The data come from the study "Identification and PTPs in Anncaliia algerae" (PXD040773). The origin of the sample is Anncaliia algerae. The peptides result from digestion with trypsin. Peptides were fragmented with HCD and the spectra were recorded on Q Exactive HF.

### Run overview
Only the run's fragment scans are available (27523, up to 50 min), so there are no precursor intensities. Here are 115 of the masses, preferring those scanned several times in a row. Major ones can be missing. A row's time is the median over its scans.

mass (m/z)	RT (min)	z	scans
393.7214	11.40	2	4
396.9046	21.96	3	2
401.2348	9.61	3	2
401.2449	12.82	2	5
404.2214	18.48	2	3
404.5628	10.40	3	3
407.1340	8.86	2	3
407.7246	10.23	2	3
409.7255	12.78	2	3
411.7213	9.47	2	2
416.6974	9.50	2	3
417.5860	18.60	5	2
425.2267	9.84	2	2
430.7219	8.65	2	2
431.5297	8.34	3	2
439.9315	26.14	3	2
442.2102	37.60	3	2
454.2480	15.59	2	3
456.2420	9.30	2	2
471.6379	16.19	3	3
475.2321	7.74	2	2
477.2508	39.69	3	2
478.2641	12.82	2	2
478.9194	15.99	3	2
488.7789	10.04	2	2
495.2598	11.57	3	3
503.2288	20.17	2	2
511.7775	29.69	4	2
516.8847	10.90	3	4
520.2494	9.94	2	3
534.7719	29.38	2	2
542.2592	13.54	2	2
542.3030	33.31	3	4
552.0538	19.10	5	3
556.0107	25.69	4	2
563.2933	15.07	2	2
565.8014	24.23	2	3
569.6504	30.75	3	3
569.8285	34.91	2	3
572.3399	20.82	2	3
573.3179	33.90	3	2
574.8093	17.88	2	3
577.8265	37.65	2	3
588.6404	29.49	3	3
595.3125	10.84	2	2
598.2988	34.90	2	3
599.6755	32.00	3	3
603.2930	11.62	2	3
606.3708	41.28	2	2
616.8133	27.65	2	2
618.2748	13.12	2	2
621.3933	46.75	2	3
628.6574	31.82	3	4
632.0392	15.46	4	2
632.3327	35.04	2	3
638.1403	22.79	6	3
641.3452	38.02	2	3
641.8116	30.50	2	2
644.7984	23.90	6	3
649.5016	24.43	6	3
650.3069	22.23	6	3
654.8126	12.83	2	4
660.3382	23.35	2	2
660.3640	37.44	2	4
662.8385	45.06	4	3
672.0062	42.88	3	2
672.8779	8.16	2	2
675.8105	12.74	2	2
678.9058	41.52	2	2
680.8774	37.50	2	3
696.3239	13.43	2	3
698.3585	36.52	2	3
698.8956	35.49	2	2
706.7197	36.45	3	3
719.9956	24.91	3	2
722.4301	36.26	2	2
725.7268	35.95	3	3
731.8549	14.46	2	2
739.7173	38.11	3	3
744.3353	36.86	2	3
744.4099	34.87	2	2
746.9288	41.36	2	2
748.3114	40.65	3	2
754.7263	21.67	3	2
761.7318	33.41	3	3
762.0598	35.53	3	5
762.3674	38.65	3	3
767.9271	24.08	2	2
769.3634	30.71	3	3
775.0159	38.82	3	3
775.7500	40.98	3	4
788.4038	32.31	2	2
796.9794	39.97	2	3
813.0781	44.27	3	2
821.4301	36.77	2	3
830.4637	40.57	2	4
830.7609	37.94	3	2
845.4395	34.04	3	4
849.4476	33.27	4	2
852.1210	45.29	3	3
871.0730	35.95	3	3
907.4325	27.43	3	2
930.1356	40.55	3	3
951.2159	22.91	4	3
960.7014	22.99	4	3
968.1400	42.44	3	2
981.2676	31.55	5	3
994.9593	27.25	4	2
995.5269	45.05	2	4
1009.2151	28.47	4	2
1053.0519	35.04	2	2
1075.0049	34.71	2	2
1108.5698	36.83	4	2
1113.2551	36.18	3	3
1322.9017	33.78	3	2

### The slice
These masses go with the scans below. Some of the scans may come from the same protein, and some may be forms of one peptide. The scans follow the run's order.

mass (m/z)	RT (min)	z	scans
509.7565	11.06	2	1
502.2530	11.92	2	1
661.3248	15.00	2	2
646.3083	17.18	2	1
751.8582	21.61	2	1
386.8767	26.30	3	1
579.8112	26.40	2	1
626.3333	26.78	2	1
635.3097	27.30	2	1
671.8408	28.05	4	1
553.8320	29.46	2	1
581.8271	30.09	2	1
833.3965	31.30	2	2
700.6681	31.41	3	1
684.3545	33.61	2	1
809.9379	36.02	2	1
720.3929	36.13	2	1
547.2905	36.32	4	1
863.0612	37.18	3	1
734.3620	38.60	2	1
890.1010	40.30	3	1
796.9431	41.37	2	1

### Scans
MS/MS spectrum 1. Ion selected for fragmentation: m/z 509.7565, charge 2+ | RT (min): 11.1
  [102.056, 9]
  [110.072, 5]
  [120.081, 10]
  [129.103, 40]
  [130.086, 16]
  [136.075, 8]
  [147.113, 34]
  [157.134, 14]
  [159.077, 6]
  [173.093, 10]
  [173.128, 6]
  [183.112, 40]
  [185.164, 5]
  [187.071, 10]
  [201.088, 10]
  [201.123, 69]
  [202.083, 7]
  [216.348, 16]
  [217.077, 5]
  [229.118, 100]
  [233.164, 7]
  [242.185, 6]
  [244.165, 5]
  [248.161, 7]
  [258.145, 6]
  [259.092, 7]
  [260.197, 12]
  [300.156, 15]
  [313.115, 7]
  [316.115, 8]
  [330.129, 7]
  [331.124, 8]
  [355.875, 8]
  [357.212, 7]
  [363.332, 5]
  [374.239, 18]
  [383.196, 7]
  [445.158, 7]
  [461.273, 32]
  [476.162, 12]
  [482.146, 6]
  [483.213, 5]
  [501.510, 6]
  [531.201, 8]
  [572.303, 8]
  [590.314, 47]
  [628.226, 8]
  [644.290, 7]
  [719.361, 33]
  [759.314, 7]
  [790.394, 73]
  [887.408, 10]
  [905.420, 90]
Top hit: IDAEESNIK
Conf.: 99%
Fragment ions:
* 102.056 = immonium E
* 129.103 = y_1-H2O
* 130.086 = y_1-NH3
* 147.113 = y_1
* 159.077 = DA-CO internal
* 173.093 = AE-CO internal
* 187.071 = DA internal
* 201.088 = AE internal
* 201.123 = a_2
* 202.083 = SN internal
* 229.118 = b_2
* 242.185 = y_2-H2O
* 259.092 = EE internal
* 260.197 = y_2
* 300.156 = b_3
* 313.115 = ESN-H2O internal
* 316.115 = DAE internal
* 330.129 = AEE internal
* 331.124 = ESN internal
* 357.212 = y_3-NH3
* 374.239 = y_3
* 445.158 = DAEE internal
* 461.273 = y_4
* 572.303 = y_5-H2O
* 590.314 = y_5
* 719.361 = y_6
* 759.314 = b_7
* 790.394 = y_7
* 887.408 = y_8-H2O
* 905.420 = y_8

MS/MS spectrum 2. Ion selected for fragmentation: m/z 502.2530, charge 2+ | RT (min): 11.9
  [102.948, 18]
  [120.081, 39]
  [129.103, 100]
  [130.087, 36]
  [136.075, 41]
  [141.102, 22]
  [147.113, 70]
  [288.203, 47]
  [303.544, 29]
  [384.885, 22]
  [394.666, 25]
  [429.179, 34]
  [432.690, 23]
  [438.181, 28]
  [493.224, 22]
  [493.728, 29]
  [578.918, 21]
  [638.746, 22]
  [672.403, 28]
Top hit: not identified

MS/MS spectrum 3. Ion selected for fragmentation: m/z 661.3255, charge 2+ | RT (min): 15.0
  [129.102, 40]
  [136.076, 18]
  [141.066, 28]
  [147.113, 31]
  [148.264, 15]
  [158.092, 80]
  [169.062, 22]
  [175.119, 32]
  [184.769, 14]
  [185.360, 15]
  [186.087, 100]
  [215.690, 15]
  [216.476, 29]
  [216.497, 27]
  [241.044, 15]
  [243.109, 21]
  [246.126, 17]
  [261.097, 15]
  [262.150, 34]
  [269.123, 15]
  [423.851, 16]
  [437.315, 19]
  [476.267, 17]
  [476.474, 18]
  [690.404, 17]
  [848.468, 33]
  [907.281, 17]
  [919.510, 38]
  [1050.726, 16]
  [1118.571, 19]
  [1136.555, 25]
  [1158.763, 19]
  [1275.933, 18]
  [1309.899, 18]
Top hit: NAGC(+57.02)AGTITSIEK
Conf.: 99%
Fragment ions:
* 129.102 = y_1-H2O
* 147.113 = y_1
* 158.092 = a_2
* 169.062 = b_2-NH3
* 186.087 = b_2
* 243.109 = b_3
* 476.267 = y_4
* 690.404 = y_6
* 848.468 = y_8
* 919.510 = y_9
* 1136.555 = y_11

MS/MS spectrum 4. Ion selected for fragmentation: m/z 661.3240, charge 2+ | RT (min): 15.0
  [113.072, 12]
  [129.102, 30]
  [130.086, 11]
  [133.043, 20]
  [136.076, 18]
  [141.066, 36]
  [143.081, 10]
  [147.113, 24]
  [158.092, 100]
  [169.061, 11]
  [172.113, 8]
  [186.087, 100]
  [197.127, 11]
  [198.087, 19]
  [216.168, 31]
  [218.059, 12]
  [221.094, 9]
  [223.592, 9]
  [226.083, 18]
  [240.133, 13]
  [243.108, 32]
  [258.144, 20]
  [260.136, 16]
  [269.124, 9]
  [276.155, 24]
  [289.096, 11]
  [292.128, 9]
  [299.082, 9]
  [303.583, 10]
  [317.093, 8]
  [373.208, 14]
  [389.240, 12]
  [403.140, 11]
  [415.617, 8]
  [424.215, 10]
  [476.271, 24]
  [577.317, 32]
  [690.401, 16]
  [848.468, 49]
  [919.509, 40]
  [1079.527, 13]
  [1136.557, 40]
Same precursor as scan 3 and at about the same time. Recurring here: that scan's b_2, b_3, y_1, y_4, y_6, y_8, y_9 and y_11.
Top hit: NAGC(+57.02)AGTITSIEK
Conf.: 99%
Fragment ions:
* 129.102 = y_1-H2O
* 130.086 = y_1-NH3
* 133.043 = immonium C(cam)
* 147.113 = y_1
* 158.092 = a_2
* 169.061 = b_2-NH3
* 186.087 = b_2
* 218.059 = GC(+57.02) internal
* 226.083 = b_3-NH3
* 243.108 = b_3
* 258.144 = y_2-H2O
* 276.155 = y_2
* 289.096 = AGC(+57.02) internal
* 373.208 = GTIT internal
* 389.240 = y_3
* 403.140 = b_4
* 476.271 = y_4
* 577.317 = y_5
* 690.401 = y_6
* 848.468 = y_8
* 919.509 = y_9
* 1079.527 = y_10
* 1136.557 = y_11

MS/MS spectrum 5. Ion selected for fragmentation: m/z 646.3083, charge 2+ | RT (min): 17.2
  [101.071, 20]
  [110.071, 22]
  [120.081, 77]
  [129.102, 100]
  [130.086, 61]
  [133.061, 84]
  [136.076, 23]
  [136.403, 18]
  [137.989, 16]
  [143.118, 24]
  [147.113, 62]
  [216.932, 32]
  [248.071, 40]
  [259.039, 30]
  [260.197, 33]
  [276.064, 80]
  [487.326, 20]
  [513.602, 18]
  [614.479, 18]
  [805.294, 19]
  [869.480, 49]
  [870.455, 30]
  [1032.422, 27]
Top hit: DC(+57.02)FGSHTVQLK
Conf.: 99%
Fragment ions:
* 101.071 = immonium Q
* 110.071 = immonium H
* 120.081 = immonium F
* 129.102 = y_1-H2O
* 130.086 = y_1-NH3
* 147.113 = y_1
* 248.071 = a_2
* 260.197 = y_2
* 276.064 = b_2
* 487.326 = y_4
* 805.294 = b_7
* 869.480 = y_8
* 1032.422 = b_9

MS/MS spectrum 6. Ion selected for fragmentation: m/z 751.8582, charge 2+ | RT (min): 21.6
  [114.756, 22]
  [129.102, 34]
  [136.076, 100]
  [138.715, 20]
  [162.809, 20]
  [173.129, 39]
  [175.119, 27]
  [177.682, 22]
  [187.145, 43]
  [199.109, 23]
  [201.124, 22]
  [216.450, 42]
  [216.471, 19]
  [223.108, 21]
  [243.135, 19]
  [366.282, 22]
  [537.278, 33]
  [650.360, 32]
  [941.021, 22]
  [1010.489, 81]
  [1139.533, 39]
Top hit: ISYEGSSEIGAYAR
Conf.: 90%
Fragment ions:
* 136.076 = immonium Y
* 173.129 = a_2
* 175.119 = y_1
* 201.124 = b_2
* 243.135 = EI internal
* 537.278 = y_5
* 650.360 = y_6
* 1010.489 = y_10
* 1139.533 = y_11

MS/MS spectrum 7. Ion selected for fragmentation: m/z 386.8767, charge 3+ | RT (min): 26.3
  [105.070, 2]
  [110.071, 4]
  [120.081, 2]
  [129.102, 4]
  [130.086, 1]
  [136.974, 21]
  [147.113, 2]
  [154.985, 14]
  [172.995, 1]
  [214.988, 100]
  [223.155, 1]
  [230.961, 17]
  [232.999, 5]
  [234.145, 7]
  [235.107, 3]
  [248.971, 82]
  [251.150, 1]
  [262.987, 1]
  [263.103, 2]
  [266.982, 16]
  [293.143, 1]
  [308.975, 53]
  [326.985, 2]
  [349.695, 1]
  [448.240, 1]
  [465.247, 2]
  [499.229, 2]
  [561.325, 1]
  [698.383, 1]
Top hit: VDFVHIVDSK
Conf.: 90%
Fragment ions:
* 110.071 = immonium H
* 120.081 = immonium F
* 129.102 = y_1-H2O
* 130.086 = y_1-NH3
* 147.113 = y_1
* 234.145 = y_2
* 349.695 = y_6++
* 448.240 = y_4
* 561.325 = y_5
* 698.383 = y_6

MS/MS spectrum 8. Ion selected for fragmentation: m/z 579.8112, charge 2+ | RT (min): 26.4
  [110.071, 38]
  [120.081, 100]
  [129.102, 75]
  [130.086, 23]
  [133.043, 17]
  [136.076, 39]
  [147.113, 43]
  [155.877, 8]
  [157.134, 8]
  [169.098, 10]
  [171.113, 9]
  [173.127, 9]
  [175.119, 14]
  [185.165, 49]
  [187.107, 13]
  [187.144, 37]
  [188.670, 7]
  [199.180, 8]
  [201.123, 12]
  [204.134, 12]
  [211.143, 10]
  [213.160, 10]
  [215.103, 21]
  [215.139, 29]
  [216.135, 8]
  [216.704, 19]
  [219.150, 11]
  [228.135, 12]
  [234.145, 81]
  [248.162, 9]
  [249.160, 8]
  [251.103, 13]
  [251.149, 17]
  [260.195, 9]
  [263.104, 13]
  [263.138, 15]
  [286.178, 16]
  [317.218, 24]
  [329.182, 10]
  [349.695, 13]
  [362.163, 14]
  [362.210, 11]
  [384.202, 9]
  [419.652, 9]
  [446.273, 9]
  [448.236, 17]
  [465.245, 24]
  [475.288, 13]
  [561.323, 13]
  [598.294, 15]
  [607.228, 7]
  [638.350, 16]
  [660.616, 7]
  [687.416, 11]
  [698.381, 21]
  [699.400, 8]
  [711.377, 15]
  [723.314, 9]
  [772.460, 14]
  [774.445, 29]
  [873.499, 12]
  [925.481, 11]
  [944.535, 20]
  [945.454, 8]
Same neutral mass as scan 7, at another charge and at about the same time. Shared peaks include scan 7's y_1, y_2, y_4, y_5, y_6 and y_6++.
Top hit: VDFVHIVDSK
Conf.: 99%
Fragment ions:
* 110.071 = immonium H
* 120.081 = immonium F
* 129.102 = y_1-H2O
* 130.086 = y_1-NH3
* 147.113 = y_1
* 187.107 = a_2
* 215.103 = b_2
* 216.135 = y_2-H2O
* 234.145 = y_2
* 349.695 = y_6++
* 384.202 = FVH internal
* 448.236 = y_4
* 465.245 = HIVD internal
* 561.323 = y_5
* 598.294 = b_5
* 698.381 = y_6
* 711.377 = b_6
* 925.481 = b_8

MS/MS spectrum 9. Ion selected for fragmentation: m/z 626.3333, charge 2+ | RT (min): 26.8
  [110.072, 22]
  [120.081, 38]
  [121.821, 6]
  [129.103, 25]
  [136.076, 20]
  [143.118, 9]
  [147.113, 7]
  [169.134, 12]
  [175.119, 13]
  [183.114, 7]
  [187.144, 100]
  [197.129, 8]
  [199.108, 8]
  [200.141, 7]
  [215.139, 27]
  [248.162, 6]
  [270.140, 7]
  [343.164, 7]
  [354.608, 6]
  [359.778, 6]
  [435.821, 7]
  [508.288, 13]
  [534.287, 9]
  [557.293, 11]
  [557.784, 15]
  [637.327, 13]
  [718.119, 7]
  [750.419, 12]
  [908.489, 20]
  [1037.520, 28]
Top hit: TIESAIEIGYR
Conf.: 98%
Fragment ions:
* 136.076 = immonium Y
* 175.119 = y_1
* 187.144 = a_2
* 197.129 = b_2-H2O
* 215.139 = b_2
* 508.288 = y_4
* 637.327 = y_5
* 750.419 = y_6
* 908.489 = y_8
* 1037.520 = y_9

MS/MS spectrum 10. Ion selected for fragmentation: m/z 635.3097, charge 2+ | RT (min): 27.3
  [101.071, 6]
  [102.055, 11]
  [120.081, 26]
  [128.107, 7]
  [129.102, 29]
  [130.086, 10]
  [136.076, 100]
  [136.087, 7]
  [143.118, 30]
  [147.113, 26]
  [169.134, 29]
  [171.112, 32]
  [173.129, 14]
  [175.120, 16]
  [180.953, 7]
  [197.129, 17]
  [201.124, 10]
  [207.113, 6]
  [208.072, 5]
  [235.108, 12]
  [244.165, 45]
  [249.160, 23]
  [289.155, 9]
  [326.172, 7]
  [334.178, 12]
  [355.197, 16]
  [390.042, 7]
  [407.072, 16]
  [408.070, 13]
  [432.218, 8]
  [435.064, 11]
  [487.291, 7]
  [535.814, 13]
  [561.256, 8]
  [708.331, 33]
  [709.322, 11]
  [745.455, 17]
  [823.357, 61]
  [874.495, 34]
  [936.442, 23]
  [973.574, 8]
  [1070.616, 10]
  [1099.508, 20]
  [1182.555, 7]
Top hit: VAYLDFEQER
Conf.: 99%
Fragment ions:
* 101.071 = immonium Q
* 102.055 = immonium E
* 120.081 = immonium F
* 136.076 = immonium Y
* 143.118 = a_2
* 171.112 = b_2
* 175.120 = y_1
* 207.113 = AY-CO internal
* 235.108 = AY internal
* 334.178 = b_3
* 432.218 = y_3
* 561.256 = y_4
* 708.331 = y_5
* 823.357 = y_6
* 936.442 = y_7
* 1099.508 = y_8

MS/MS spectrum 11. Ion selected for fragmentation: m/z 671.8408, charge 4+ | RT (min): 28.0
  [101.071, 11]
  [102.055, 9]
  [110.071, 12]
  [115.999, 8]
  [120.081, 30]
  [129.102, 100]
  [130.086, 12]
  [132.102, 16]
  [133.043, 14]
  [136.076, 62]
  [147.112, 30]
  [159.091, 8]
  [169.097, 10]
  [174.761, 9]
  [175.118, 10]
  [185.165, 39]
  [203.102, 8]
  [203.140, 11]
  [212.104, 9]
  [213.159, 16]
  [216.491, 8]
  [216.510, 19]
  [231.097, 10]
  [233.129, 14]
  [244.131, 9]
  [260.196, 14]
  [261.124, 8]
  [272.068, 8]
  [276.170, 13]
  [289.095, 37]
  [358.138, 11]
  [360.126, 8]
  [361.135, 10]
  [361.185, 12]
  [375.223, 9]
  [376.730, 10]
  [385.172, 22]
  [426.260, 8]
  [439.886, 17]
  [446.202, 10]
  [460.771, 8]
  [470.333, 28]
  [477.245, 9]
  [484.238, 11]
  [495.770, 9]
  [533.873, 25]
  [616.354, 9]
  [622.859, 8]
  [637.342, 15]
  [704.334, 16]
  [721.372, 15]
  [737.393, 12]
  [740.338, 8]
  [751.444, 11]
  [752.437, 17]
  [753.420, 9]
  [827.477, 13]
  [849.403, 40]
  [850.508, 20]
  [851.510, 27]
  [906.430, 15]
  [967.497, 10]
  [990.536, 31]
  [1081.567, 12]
Top hit: FKPAYNPYTEPSAEVYGYHPLLK
Conf.: 90%
Fragment ions:
* 102.055 = immonium E
* 110.071 = immonium H
* 120.081 = immonium F
* 129.102 = y_1-H2O
* 130.086 = y_1-NH3
* 136.076 = immonium Y
* 147.112 = y_1
* 260.196 = y_2
* 276.170 = b_2
* 361.185 = b_6++
* 385.172 = EPSA internal
* 446.202 = PAYN internal
* 470.333 = y_4
* 484.238 = PSAEV internal
* 495.770 = y_8++
* 704.334 = b_6-NH3
* 721.372 = b_6
* 737.393 = y_13++
* 753.420 = y_6-NH3
* 827.477 = y_7
* 990.536 = y_8

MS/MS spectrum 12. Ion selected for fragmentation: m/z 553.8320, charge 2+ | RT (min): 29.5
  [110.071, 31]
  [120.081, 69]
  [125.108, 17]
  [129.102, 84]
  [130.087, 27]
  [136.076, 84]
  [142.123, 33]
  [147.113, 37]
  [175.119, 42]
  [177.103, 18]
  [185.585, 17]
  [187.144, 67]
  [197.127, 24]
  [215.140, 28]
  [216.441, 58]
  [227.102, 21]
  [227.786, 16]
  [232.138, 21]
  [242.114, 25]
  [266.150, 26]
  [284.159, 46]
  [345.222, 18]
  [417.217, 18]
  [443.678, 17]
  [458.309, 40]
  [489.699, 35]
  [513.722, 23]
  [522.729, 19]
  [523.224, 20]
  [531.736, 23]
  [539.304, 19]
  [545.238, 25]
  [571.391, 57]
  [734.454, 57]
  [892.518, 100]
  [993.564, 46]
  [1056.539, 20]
Top hit: LTSAYLLIGR
Conf.: 99%
Fragment ions:
* 136.076 = immonium Y
* 175.119 = y_1
* 187.144 = a_2
* 197.127 = b_2-H2O
* 215.140 = b_2
* 232.138 = y_2
* 284.159 = b_3-H2O
* 345.222 = y_3
* 458.309 = y_4
* 571.391 = y_5
* 734.454 = y_6
* 892.518 = y_8
* 993.564 = y_9

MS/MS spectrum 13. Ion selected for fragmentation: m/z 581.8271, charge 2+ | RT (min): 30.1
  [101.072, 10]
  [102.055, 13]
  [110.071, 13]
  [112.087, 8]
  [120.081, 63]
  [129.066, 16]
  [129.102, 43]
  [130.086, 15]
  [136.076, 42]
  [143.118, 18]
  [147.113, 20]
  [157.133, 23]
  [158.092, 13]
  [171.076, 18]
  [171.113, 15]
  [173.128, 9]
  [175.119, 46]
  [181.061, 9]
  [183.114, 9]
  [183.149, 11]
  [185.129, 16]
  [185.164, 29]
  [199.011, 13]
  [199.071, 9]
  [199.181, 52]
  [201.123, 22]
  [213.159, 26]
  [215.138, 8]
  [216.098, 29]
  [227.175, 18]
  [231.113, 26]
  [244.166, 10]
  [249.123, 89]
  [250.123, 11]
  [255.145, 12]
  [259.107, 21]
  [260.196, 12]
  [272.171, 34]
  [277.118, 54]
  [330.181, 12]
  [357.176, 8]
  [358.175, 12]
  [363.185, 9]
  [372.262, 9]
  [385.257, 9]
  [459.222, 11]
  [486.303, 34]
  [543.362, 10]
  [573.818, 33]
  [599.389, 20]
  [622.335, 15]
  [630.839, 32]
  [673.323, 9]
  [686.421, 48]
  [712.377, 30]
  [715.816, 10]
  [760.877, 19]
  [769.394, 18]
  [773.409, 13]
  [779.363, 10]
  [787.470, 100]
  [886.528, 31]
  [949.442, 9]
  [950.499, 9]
Top hit: EFVTSLTLPR
Conf.: 99%
Fragment ions:
* 102.055 = a_1
* 112.087 = immonium R-NH3
* 120.081 = immonium F
* 158.092 = y_1-NH3
* 173.128 = VT-CO internal
* 175.119 = y_1
* 183.114 = VT-H2O internal
* 201.123 = VT internal
* 215.138 = LT internal
* 249.123 = a_2
* 255.145 = y_2-NH3
* 259.107 = b_2-H2O
* 272.171 = y_2
* 277.118 = b_2
* 358.175 = b_3-H2O
* 385.257 = y_3
* 459.222 = b_4-H2O
* 486.303 = y_4
* 599.389 = y_5
* 686.421 = y_6
* 787.470 = y_7
* 886.528 = y_8

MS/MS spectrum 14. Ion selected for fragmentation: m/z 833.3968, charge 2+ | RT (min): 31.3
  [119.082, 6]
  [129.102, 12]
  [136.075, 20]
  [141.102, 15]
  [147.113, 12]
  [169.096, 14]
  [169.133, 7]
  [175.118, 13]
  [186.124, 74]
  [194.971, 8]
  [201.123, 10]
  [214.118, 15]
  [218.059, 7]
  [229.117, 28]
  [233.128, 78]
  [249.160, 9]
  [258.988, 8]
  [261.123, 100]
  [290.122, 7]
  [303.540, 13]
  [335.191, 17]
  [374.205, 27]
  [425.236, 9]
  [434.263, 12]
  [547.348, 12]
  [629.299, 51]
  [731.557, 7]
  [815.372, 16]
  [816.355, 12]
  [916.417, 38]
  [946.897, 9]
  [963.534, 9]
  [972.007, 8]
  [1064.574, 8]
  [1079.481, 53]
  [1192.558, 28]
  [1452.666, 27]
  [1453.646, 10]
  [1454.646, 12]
Top hit: NVPYIYTADGYSFR
Conf.: 99%
Fragment ions:
* 136.075 = immonium Y
* 175.118 = y_1
* 186.124 = a_2
* 214.118 = b_2
* 233.128 = PY-CO internal
* 261.123 = PY internal
* 374.205 = PYI internal
* 629.299 = y_5
* 815.372 = y_7
* 916.417 = y_8
* 1079.481 = y_9
* 1192.558 = y_10
* 1452.666 = y_12

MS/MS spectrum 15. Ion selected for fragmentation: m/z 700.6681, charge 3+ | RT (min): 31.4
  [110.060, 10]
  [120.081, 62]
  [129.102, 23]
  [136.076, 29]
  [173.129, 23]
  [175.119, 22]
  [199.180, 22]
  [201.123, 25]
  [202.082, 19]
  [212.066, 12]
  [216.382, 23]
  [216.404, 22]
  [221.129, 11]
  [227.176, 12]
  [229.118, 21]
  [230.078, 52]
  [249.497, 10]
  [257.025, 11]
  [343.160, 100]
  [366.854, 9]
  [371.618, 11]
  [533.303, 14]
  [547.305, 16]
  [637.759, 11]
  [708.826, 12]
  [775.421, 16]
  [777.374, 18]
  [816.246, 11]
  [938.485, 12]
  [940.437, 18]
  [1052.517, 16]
Top hit: NDLIIDAGNSFYEDTEKR
Conf.: 90%
Fragment ions:
* 120.081 = immonium F
* 136.076 = immonium Y
* 175.119 = y_1
* 199.180 = LI-CO internal
* 201.123 = DL-CO internal
* 202.082 = a_2
* 212.066 = b_2-H2O
* 227.176 = LI internal
* 229.118 = DL internal
* 230.078 = b_2
* 343.160 = b_3
* 533.303 = y_4
* 708.826 = y_12++
* 777.374 = y_6
* 940.437 = y_7

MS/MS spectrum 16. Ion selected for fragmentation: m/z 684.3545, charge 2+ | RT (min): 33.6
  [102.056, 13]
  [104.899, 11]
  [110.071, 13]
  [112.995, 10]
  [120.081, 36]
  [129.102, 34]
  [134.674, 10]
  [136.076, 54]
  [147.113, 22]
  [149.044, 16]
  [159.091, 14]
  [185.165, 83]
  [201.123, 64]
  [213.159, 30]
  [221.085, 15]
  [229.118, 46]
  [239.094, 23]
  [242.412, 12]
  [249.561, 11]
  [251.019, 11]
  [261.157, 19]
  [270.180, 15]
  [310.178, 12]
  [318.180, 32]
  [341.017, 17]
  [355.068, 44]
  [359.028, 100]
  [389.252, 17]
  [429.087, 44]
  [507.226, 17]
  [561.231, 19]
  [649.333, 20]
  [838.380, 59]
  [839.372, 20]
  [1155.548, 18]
Top hit: VIGFLPYANDMK
Conf.: 90%
Fragment ions:
* 120.081 = immonium F
* 129.102 = y_1-H2O
* 136.076 = immonium Y
* 147.113 = y_1
* 185.165 = a_2
* 213.159 = b_2
* 270.180 = b_3
* 318.180 = IGF internal
* 507.226 = y_4
* 561.231 = y_5-NH3
* 838.380 = y_7
* 1155.548 = y_10

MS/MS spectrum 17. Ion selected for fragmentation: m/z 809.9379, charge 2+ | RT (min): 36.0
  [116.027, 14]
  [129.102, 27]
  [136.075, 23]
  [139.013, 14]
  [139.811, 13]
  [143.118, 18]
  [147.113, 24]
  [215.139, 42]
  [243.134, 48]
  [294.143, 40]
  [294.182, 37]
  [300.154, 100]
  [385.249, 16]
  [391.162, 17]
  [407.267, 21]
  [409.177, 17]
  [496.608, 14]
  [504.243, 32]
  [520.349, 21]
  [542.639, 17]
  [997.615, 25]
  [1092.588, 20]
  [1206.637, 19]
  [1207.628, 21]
Top hit: IEGINSEENLLLFK
Conf.: 99%
Fragment ions:
* 129.102 = y_1-H2O
* 147.113 = y_1
* 215.139 = a_2
* 243.134 = b_2
* 294.182 = y_2
* 300.154 = b_3
* 407.267 = y_3
* 520.349 = y_4
* 1092.588 = y_9
* 1206.637 = y_10

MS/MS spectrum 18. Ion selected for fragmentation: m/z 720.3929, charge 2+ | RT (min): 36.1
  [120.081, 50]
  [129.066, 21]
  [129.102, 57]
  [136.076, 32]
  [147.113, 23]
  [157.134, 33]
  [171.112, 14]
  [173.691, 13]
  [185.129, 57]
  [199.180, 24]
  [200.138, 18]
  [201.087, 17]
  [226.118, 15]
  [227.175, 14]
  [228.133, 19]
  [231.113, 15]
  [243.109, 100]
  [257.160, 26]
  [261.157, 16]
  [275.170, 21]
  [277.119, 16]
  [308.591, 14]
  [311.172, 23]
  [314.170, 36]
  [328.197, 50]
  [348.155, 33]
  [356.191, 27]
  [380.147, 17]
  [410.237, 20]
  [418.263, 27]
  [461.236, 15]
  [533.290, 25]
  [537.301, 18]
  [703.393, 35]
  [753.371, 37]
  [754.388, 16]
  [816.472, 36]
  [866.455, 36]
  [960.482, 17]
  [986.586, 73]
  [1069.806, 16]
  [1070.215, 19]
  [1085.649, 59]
Top hit: IAEFLLTDYVQK
Conf.: 99%
Fragment ions:
* 120.081 = immonium F
* 129.102 = y_1-H2O
* 136.076 = immonium Y
* 147.113 = y_1
* 157.134 = a_2
* 185.129 = b_2
* 257.160 = y_2-H2O
* 275.170 = y_2
* 314.170 = b_3
* 348.155 = AEF internal
* 461.236 = b_4
* 537.301 = y_4
* 753.371 = y_6
* 866.455 = y_7

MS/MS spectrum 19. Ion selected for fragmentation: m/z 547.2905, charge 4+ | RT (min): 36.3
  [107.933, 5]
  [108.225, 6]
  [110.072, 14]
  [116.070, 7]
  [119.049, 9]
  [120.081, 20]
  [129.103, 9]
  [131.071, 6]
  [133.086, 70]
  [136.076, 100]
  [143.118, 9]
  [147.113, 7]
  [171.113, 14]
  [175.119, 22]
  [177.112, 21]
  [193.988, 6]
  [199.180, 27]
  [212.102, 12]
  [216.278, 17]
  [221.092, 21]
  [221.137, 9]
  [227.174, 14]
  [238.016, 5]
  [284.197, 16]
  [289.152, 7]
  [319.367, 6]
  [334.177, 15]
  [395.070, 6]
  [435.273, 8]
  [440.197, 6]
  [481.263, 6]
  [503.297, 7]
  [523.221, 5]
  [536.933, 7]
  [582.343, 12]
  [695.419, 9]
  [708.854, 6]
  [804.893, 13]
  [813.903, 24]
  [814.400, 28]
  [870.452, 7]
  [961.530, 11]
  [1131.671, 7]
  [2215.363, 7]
Top hit: YGLLLPNTTHDHELFFIR
Conf.: 99%
Fragment ions:
* 110.072 = immonium H
* 120.081 = immonium F
* 136.076 = immonium Y
* 143.118 = GL-CO internal
* 171.113 = GL internal
* 175.119 = y_1
* 199.180 = LL-CO internal
* 212.102 = PN internal
* 221.092 = b_2
* 227.174 = LL internal
* 284.197 = GLL internal
* 334.177 = b_3
* 435.273 = y_3
* 481.263 = y_7++
* 582.343 = y_4
* 695.419 = y_5
* 804.893 = y_13-H2O++
* 813.903 = y_13++
* 814.400 = y_13++ M+1
* 870.452 = y_14++
* 961.530 = y_7

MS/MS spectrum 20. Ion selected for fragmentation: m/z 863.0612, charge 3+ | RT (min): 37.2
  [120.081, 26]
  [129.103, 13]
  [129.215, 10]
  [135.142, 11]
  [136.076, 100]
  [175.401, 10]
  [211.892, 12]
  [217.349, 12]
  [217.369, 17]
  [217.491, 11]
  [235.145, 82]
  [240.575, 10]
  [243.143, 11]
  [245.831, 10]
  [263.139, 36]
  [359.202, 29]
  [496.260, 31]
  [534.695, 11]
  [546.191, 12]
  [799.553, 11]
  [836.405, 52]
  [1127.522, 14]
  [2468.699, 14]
Top hit: YVESAFWNFDSLYQPQDHPSR picked at isotope +1
Conf.: 90%
Fragment ions:
* 120.081 = immonium F
* 136.076 = immonium Y
* 235.145 = a_2
* 263.139 = b_2
* 359.202 = y_3
* 496.260 = y_4
* 836.405 = y_7
* 1127.522 = y_9

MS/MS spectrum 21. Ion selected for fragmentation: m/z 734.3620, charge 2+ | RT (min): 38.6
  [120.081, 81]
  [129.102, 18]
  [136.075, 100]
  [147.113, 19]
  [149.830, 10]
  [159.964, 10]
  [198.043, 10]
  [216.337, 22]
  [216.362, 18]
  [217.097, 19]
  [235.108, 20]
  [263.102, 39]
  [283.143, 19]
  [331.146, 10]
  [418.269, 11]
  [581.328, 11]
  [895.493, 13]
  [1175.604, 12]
Top hit: FDYFNSLYSAIK
Conf.: 90%
Fragment ions:
* 120.081 = immonium F
* 129.102 = y_1-H2O
* 136.075 = immonium Y
* 147.113 = y_1
* 235.108 = a_2
* 263.102 = b_2
* 418.269 = y_4
* 581.328 = y_5
* 895.493 = y_8

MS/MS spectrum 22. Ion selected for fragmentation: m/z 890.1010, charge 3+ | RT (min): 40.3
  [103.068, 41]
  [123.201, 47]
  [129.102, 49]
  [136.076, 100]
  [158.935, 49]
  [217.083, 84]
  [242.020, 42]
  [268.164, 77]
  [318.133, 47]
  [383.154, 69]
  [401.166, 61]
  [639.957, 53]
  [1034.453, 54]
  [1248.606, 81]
Top hit: TDTTYPLGIMDVLTIQSTNEHYR
Conf.: 60%
Fragment ions:
* 136.076 = immonium Y
* 217.083 = b_2
* 268.164 = PLG internal
* 318.133 = b_3
* 401.166 = b_4-H2O
* 1034.453 = y_8
* 1248.606 = y_10

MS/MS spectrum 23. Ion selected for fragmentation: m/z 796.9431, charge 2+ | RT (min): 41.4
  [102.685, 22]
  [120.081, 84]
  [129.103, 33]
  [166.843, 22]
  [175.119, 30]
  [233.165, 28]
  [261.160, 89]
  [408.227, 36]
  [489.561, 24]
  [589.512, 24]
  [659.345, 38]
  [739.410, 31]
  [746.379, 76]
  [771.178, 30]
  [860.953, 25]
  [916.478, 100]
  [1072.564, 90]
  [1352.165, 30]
Top hit: FLFLGVGISGGELGAR
Conf.: 90%
Fragment ions:
* 120.081 = immonium F
* 175.119 = y_1
* 233.165 = a_2
* 261.160 = b_2
* 408.227 = b_3
* 659.345 = y_7
* 746.379 = y_8
* 916.478 = y_10
* 1072.564 = y_12

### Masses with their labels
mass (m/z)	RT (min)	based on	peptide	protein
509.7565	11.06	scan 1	IDAEESNIK	Uncharacterized protein (A0A059EXN5)
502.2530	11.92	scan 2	not assigned	-
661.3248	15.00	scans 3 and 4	NAGC(+57.02)AGTITSIEK	Uncharacterized protein (A0A059EXN5)
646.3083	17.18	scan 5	DC(+57.02)FGSHTVQLK	6-phosphogluconate dehydrogenase, decarboxylating (A0A059EW14)
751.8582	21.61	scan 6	ISYEGSSEIGAYAR	TIF6
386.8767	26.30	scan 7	VDFVHIVDSK	Uncharacterized protein (A0A059EXN5)
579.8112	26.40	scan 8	VDFVHIVDSK	Uncharacterized protein (A0A059EXN5)
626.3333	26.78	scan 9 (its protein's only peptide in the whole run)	TIESAIEIGYR	NADP-dependent oxidoreductase domain-containing protein (A0A059F293) (rests on one peptide)
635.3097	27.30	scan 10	VAYLDFEQER	Uncharacterized protein (A0A059F5M4)
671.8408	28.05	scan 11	FKPAYNPYTEPSAEVYGYHPLLK	phenylalanine--tRNA ligase (A0A059F3A1)
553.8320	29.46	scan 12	LTSAYLLIGR	TIF6
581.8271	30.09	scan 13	EFVTSLTLPR	6-phosphogluconate dehydrogenase, decarboxylating (A0A059EW14)
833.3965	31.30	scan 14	NVPYIYTADGYSFR	Uncharacterized protein (A0A059EXN5)
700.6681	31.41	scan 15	NDLIIDAGNSFYEDTEKR	6-phosphogluconate dehydrogenase, decarboxylating (A0A059EW14)
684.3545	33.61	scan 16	VIGFLPYANDMK	Uncharacterized protein (A0A059EXN5)
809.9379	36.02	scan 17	IEGINSEENLLLFK	Uncharacterized protein (A0A059F5M4)
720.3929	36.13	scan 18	IAEFLLTDYVQK	Uncharacterized protein (A0A059F5M4)
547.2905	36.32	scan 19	YGLLLPNTTHDHELFFIR	TIF6
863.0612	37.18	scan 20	YVESAFWNFDSLYQPQDHPSR picked at isotope +1	phenylalanine--tRNA ligase (A0A059F3A1)
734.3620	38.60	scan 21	FDYFNSLYSAIK	Uncharacterized protein (A0A059F5M4)
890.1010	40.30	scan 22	TDTTYPLGIMDVLTIQSTNEHYR (uncertain)	Uncharacterized protein (A0A059EXN5), if the peptide is right
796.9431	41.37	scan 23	FLFLGVGISGGELGAR	6-phosphogluconate dehydrogenase, decarboxylating (A0A059EW14)

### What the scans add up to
- Scans 1, 3, 4, 7, 8, 14 and 16: 5 peptides of Uncharacterized protein (H312_03104, A0A059EXN5). These scans cover residues 114-122, 135-148, 169-180, 188-200 and 205-214 of its 271 residues. Scan 22 may belong here too.
- Scans 5, 13, 15 and 23: 4 peptides of 6-phosphogluconate dehydrogenase, decarboxylating (H312_03375, A0A059EW14). These scans cover residues 58-67, 93-110, 118-133 and 432-442 of its 457 residues.
- Scans 6, 12 and 19: 3 peptides of Eukaryotic translation initiation factor 6 (TIF6, A0A059EYM9). These scans cover residues 4-27 and 64-81 of its 225 residues.
- Scans 10, 17, 18 and 21: 4 peptides of Uncharacterized protein (H312_00289, A0A059F5M4). These scans cover residues 230-241, 328-349 and 700-713 of its 818 residues.
- Scans 11 and 20: 2 peptides of phenylalanine--tRNA ligase (H312_00853, A0A059F3A1). These scans cover residues 221-241 and 424-446 of its 516 residues.